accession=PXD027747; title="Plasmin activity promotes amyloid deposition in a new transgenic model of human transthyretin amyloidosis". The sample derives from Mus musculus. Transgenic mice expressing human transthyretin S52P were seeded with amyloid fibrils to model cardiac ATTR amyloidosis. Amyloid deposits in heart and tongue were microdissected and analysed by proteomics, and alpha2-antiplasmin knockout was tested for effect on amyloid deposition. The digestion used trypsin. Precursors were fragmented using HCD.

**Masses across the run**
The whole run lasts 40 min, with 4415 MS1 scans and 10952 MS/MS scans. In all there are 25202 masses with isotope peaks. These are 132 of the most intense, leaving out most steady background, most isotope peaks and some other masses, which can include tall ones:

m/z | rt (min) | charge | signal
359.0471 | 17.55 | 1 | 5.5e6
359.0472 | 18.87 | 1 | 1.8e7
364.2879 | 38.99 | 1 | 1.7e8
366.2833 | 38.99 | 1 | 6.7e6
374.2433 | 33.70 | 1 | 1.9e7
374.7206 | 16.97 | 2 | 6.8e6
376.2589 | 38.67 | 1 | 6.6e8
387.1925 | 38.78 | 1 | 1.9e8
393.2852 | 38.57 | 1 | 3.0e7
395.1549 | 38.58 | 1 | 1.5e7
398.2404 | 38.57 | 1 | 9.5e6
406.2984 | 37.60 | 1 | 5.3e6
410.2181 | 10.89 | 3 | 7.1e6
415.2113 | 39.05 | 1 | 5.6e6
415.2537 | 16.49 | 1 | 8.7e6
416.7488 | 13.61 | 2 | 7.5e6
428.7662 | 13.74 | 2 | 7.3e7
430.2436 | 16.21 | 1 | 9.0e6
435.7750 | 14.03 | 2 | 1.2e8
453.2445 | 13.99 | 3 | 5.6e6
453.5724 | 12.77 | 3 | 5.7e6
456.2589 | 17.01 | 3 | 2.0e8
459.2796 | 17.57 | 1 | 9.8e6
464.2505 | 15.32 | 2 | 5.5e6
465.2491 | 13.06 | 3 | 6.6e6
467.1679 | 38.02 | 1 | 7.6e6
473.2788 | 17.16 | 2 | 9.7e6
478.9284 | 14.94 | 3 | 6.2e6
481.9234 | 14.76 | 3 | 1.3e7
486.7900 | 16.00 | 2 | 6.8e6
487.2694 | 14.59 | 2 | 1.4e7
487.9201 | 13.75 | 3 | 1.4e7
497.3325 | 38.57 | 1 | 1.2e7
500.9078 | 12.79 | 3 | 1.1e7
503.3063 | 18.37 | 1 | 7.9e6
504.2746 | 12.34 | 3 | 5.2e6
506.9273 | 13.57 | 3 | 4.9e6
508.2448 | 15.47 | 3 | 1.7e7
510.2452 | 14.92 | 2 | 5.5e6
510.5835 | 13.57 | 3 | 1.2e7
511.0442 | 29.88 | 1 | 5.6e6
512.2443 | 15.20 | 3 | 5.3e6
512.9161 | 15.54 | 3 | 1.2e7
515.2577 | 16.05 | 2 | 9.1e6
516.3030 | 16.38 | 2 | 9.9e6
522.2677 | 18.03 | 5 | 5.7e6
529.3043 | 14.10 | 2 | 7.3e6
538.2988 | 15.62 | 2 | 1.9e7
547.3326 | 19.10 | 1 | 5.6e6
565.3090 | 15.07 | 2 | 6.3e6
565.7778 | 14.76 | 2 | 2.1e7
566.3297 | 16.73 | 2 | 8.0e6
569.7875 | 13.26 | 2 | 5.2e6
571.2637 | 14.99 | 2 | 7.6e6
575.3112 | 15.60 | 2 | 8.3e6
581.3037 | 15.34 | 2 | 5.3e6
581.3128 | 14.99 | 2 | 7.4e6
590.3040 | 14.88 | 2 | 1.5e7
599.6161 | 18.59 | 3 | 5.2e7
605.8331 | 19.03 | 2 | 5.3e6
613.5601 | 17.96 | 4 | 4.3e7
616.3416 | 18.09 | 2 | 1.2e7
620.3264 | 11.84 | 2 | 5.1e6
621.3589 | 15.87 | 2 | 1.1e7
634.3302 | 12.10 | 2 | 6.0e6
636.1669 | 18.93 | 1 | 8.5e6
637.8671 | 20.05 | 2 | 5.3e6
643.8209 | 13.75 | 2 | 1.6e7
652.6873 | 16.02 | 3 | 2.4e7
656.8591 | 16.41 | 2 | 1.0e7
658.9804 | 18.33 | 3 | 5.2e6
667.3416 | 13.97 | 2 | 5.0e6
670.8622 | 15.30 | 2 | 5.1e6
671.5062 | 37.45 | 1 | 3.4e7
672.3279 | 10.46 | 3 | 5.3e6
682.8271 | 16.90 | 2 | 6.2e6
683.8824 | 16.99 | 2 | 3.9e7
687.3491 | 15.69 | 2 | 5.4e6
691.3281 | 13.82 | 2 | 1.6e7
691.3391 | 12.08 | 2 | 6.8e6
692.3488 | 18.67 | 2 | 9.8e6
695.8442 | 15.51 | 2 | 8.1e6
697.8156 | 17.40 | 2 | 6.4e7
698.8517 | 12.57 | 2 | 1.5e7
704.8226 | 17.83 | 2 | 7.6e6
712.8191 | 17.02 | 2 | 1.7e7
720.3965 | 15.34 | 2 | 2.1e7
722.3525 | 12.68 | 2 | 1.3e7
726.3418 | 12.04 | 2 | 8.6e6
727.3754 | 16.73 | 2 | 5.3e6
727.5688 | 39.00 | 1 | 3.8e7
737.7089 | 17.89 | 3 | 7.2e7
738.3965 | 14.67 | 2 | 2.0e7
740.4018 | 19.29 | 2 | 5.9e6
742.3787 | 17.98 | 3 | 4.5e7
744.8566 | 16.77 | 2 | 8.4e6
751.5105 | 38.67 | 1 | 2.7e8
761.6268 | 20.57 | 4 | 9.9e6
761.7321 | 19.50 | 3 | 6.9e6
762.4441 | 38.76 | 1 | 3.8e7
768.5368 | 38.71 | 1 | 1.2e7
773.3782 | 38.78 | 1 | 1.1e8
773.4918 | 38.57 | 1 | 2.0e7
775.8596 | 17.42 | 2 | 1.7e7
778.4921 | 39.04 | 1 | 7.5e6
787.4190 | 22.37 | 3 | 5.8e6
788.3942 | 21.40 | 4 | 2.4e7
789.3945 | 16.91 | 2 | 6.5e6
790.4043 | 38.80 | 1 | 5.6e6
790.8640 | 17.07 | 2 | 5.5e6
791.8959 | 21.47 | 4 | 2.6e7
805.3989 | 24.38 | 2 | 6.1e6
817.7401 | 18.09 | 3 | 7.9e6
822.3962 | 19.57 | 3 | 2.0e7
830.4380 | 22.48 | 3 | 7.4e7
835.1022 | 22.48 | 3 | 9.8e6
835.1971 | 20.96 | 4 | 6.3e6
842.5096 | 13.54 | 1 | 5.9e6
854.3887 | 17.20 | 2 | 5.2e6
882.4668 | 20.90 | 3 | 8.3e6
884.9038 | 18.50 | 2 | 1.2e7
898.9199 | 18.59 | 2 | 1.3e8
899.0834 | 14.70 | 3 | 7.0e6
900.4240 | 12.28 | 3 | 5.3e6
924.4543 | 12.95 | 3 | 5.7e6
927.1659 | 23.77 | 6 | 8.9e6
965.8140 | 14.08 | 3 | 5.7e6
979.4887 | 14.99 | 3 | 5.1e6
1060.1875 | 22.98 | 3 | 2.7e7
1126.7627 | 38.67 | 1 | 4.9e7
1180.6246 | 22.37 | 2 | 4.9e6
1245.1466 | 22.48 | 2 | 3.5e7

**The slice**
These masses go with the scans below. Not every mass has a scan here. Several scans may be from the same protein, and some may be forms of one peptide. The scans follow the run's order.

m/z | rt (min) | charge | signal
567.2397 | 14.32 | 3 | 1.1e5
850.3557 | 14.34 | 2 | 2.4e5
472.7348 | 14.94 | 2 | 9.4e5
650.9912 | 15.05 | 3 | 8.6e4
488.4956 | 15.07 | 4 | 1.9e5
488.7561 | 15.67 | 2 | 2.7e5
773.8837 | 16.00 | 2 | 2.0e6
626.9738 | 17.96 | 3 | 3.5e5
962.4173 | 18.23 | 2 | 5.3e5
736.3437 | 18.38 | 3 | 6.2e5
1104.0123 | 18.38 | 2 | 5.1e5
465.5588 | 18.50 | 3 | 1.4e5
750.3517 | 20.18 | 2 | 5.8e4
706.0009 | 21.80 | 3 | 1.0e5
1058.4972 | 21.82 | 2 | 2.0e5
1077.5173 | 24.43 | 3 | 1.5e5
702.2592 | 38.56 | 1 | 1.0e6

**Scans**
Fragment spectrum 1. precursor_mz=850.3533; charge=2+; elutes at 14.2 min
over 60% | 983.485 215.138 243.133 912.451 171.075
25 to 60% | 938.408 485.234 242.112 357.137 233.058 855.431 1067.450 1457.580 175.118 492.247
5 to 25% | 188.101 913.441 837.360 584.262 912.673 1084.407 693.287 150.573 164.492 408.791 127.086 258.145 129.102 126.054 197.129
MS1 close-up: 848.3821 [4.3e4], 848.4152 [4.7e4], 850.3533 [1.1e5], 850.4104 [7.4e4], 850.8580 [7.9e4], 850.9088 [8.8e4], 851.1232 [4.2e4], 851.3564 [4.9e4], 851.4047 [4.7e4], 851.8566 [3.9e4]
Top hit: IECESAETTEDCIEK, 0.90
Identified fragments: 129.102 (y1-H2O); 215.138 (a2); 243.133 (b2); 258.145 (y2-H2O); 492.247 (y4); 837.360 (y7); 938.408 (y8); 1067.450 (y9); 1457.580 (y13)

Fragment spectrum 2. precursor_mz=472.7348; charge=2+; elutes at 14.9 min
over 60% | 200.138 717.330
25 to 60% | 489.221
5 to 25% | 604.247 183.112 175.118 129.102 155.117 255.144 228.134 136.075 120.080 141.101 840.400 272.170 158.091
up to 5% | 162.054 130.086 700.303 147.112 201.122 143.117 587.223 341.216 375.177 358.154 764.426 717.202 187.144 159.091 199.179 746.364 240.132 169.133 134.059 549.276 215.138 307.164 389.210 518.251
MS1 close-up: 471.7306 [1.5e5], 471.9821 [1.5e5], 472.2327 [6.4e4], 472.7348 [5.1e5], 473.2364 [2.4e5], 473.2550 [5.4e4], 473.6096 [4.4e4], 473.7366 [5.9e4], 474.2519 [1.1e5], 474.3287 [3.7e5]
Top hit: NILDNCPR, 0.99
Identified fragments: 158.091 (y1-NH3); 175.118 (y1); 200.138 (a2); 228.134 (b2); 255.144 (y2-NH3); 272.170 (y2); 341.216 (b3); 358.154 (y3-NH3); 375.177 (y3); 489.221 (y4); 587.223 (y5-NH3); 604.247 (y5); 700.303 (y6-NH3); 717.330 (y6)

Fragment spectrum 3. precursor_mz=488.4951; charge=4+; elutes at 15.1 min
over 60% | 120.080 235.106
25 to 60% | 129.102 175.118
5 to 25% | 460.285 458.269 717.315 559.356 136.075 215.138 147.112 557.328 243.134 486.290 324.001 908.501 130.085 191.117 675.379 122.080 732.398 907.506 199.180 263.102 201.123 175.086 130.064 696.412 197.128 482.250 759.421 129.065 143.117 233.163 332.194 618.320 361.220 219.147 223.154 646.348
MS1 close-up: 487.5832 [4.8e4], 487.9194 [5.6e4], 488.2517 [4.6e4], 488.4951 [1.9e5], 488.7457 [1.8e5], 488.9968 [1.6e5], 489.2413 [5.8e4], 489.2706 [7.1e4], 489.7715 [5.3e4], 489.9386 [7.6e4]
Top hit: DFASCHLAQAPNHVVVSR, 0.90
Identified fragments: 120.080 (immonium F); 175.118 (y1); 235.106 (a2); 263.102 (b2); 361.220 (y3); 460.285 (y4); 559.356 (y5); 696.412 (y6); 907.506 (y8)

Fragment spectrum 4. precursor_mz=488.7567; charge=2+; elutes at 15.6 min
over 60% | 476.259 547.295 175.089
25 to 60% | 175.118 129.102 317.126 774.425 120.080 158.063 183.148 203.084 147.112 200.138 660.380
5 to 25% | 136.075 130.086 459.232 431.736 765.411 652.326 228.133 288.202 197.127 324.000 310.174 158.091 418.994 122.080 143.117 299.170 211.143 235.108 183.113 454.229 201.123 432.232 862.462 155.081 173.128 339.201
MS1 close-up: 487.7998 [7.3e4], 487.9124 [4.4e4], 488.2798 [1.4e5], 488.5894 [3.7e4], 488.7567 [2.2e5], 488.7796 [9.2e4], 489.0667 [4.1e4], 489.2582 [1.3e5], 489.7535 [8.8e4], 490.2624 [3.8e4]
Top hit: CVNLAPGFR, 0.99
Identified fragments: 120.080 (immonium F); 155.081 (int. PG); 158.091 (y1-NH3); 175.089 (a2); 175.118 (y1); 200.138 (int. NL-CO); 203.084 (b2); 228.133 (int. NL); 299.170 (int. NLA); 317.126 (b3); 339.201 (int. LAPG); 459.232 (y4-NH3); 476.259 (y4); 547.295 (y5); 660.380 (y6); 774.425 (y7)

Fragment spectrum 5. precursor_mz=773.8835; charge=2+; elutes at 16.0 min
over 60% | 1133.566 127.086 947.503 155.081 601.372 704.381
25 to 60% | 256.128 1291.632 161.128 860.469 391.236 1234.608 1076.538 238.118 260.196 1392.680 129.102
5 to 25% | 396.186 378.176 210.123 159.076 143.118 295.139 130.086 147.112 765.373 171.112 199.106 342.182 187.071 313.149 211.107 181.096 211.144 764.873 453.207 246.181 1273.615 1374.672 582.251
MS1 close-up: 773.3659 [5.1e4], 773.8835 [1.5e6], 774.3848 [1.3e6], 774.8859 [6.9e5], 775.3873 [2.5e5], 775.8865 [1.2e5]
Top hit: GPTSQESQLNAMKR, 0.90
Identified fragments: 127.086 (a2); 155.081 (b2); 171.112 (int. PT-CO); 181.096 (int. PT-H2O); 199.106 (int. PT); 238.118 (b3-H2O); 256.128 (b3); 453.207 (b5-H2O); 582.251 (b6-H2O); 764.873 (prec-H2O^2); 765.373 (prec-NH3^2); 860.469 (y7); 947.503 (y8); 1076.538 (y9); 1273.615 (y11-H2O); 1291.632 (y11); 1374.672 (y12-H2O); 1392.680 (y12)

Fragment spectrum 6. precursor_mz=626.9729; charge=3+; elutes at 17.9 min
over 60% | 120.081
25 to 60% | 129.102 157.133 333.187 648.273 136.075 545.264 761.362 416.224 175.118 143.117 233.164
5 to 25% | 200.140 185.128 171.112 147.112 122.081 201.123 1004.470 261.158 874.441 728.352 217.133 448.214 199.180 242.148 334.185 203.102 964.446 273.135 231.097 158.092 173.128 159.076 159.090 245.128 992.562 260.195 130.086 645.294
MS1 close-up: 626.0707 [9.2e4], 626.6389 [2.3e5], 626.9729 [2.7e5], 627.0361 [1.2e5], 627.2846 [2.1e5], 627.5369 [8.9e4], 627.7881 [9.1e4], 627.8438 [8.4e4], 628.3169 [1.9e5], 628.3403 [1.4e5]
Top hit: NLKQEDFELLCPDGTR with an M+1 precursor, 0.99
Identified fragments: 120.081 (immonium F); 158.092 (y1-NH3); 159.076 (int. GT); 175.118 (y1); 200.140 (a2); 273.135 (y5^2); 333.187 (y3); 448.214 (y4); 545.264 (y5); 648.273 (y6); 728.352 (b6); 761.362 (y7); 874.441 (y8); 1004.470 (b8)

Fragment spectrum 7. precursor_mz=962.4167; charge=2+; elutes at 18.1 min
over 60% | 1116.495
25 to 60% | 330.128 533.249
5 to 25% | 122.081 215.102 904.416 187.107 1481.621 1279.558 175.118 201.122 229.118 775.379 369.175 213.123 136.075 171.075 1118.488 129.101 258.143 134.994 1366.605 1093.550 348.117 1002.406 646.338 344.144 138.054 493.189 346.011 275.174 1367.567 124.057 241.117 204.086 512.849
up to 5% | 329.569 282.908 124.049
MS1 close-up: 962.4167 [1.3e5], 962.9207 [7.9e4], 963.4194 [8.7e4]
Top hit: DVDIDSYPDEELPCSAR, 0.99
Identified fragments: 136.075 (immonium Y); 175.118 (y1); 187.107 (a2); 201.122 (int. DI-CO); 215.102 (b2); 229.118 (int. DI); 330.128 (b3); 344.144 (int. DID); 533.249 (y5); 646.338 (y6); 775.379 (y7); 904.416 (y8); 1002.406 (b9-H2O); 1116.495 (y10); 1279.558 (y11); 1481.621 (y13)

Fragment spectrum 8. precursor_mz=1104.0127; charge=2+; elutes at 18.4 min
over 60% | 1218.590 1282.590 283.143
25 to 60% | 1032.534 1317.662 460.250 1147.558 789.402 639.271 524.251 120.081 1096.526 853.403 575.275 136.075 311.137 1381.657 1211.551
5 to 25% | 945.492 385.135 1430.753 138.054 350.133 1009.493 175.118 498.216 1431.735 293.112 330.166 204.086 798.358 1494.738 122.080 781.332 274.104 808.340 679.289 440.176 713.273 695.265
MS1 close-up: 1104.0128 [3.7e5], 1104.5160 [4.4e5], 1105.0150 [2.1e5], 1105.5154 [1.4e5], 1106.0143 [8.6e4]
Top hit: FYEGSELVADSGVTIDTTM[Oxidation]R, 0.99
Identified fragments: 120.081 (immonium F); 136.075 (immonium Y); 175.118 (y1); 274.104 (int. EGS); 283.143 (a2); 293.112 (int. YE); 311.137 (b2); 330.166 (int. SEL); 350.133 (int. YEG); 440.176 (b3); 460.250 (y4-CH4SO); 524.251 (y4); 575.275 (y5-CH4SO); 639.271 (y5); 695.265 (b6-H2O); 713.273 (b6); 789.402 (y7-CH4SO); 808.340 (b7-H2O); 853.403 (y7); 945.492 (y9-CH4SO); 1009.493 (y9); 1096.526 (y10); 1147.558 (y11-CH4SO); 1211.551 (y11); 1218.590 (y12-CH4SO); 1282.590 (y12); 1317.662 (y13-CH4SO); 1381.657 (y13); 1494.738 (y14)

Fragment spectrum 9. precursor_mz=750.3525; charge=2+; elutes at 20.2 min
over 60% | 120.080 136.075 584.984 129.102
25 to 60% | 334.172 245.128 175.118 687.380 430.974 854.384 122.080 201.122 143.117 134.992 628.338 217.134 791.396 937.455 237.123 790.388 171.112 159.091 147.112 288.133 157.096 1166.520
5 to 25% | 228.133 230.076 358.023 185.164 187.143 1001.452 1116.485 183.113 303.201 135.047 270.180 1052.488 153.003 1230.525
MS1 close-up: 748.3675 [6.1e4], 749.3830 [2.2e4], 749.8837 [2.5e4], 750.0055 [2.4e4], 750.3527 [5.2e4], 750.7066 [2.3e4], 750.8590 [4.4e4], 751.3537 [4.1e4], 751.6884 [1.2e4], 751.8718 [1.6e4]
Top hit: VGINDFCPM[Oxidation]GFGVK, 0.99
Identified fragments: 120.080 (immonium F); 129.102 (a2); 147.112 (y1); 157.096 (b2); 270.180 (b3); 303.201 (y3); 687.380 (y7-CH4SO); 790.388 (y8-CH4SO); 854.384 (y8); 937.455 (y9-CH4SO); 1001.452 (y9); 1052.488 (y10-CH4SO); 1116.485 (y10); 1166.520 (y11-CH4SO); 1230.525 (y11)

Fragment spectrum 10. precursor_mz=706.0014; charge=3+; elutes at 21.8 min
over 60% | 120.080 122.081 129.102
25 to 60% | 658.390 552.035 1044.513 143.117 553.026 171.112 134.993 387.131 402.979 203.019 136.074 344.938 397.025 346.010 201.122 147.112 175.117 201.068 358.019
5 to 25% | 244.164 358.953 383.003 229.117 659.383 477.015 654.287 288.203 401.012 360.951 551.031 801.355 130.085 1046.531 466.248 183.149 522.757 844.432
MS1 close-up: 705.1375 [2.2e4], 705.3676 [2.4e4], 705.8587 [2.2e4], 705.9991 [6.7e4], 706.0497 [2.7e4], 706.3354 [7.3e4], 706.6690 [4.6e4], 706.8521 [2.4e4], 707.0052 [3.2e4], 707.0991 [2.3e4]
Top hit: AVSSFFSGSCVPCADPVAFPK, 0.90
Identified fragments: 120.080 (immonium F); 129.102 (y1-H2O); 130.085 (y1-NH3); 143.117 (a2); 147.112 (y1); 171.112 (b2); 244.164 (y2); 387.131 (int. PCAD); 522.757 (y10^2); 658.390 (y6); 1044.513 (y10)

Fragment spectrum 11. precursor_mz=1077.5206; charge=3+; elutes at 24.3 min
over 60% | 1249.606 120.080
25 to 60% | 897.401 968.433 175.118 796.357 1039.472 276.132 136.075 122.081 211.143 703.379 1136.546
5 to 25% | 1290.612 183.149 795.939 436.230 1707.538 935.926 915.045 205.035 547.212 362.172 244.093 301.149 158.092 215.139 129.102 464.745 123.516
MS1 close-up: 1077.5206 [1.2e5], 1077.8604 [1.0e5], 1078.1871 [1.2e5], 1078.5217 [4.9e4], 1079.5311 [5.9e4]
Top hit: GSLFQVASLQDCFLQQSEPLAATSTGDFNR, 0.90
Identified fragments: 120.080 (immonium F); 158.092 (y1-NH3); 175.118 (y1); 183.149 (int. PL-CO); 211.143 (int. PL); 244.093 (int. QD); 276.132 (y4^2); 436.230 (y3); 703.379 (b7); 796.357 (y7); 897.401 (y8); 968.433 (y9); 1039.472 (y10); 1249.606 (b12)

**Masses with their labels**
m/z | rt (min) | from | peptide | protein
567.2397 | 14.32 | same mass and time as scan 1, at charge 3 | IECESAETTEDCIEK | Tf
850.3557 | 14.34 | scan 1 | IECESAETTEDCIEK | Tf
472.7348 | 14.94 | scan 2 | NILDNCPR | Thbs4
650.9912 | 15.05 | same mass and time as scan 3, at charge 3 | DFASCHLAQAPNHVVVSR | Tf
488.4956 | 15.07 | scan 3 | DFASCHLAQAPNHVVVSR | Tf
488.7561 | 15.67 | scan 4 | CVNLAPGFR | Thbs4
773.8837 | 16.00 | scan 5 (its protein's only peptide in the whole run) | GPTSQESQLNAMKR | Ints12 (rests on one peptide)
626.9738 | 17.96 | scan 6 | NLKQEDFELLCPDGTR with an M+1 precursor | Tf
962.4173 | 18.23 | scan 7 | DVDIDSYPDEELPCSAR | Thbs4
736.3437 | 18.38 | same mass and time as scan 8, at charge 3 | FYEGSELVADSGVTIDTTM[Oxidation]R | Thbs4
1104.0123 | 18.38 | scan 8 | FYEGSELVADSGVTIDTTM[Oxidation]R | Thbs4
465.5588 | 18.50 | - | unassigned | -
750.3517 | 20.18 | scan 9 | VGINDFCPM[Oxidation]GFGVK | Bgn
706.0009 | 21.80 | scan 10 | AVSSFFSGSCVPCADPVAFPK | Tf
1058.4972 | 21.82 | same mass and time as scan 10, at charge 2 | AVSSFFSGSCVPCADPVAFPK | Tf
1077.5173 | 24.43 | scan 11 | GSLFQVASLQDCFLQQSEPLAATSTGDFNR | Thbs4
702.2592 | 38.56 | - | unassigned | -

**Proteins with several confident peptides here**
- Scans 1, 3, 6 and 10: 4 peptides of Serotransferrin (Tf, Q921I1). These scans cover residues 168-188, 384-398, 573-588 and 593-610 of its 697 residues.
- Scans 2, 4, 7, 8 and 11: 5 peptides of Thrombospondin-4 (Thbs4, Q9Z1T2). These scans cover residues 194-223, 343-351, 466-482, 579-586 and 900-919 of its 963 residues.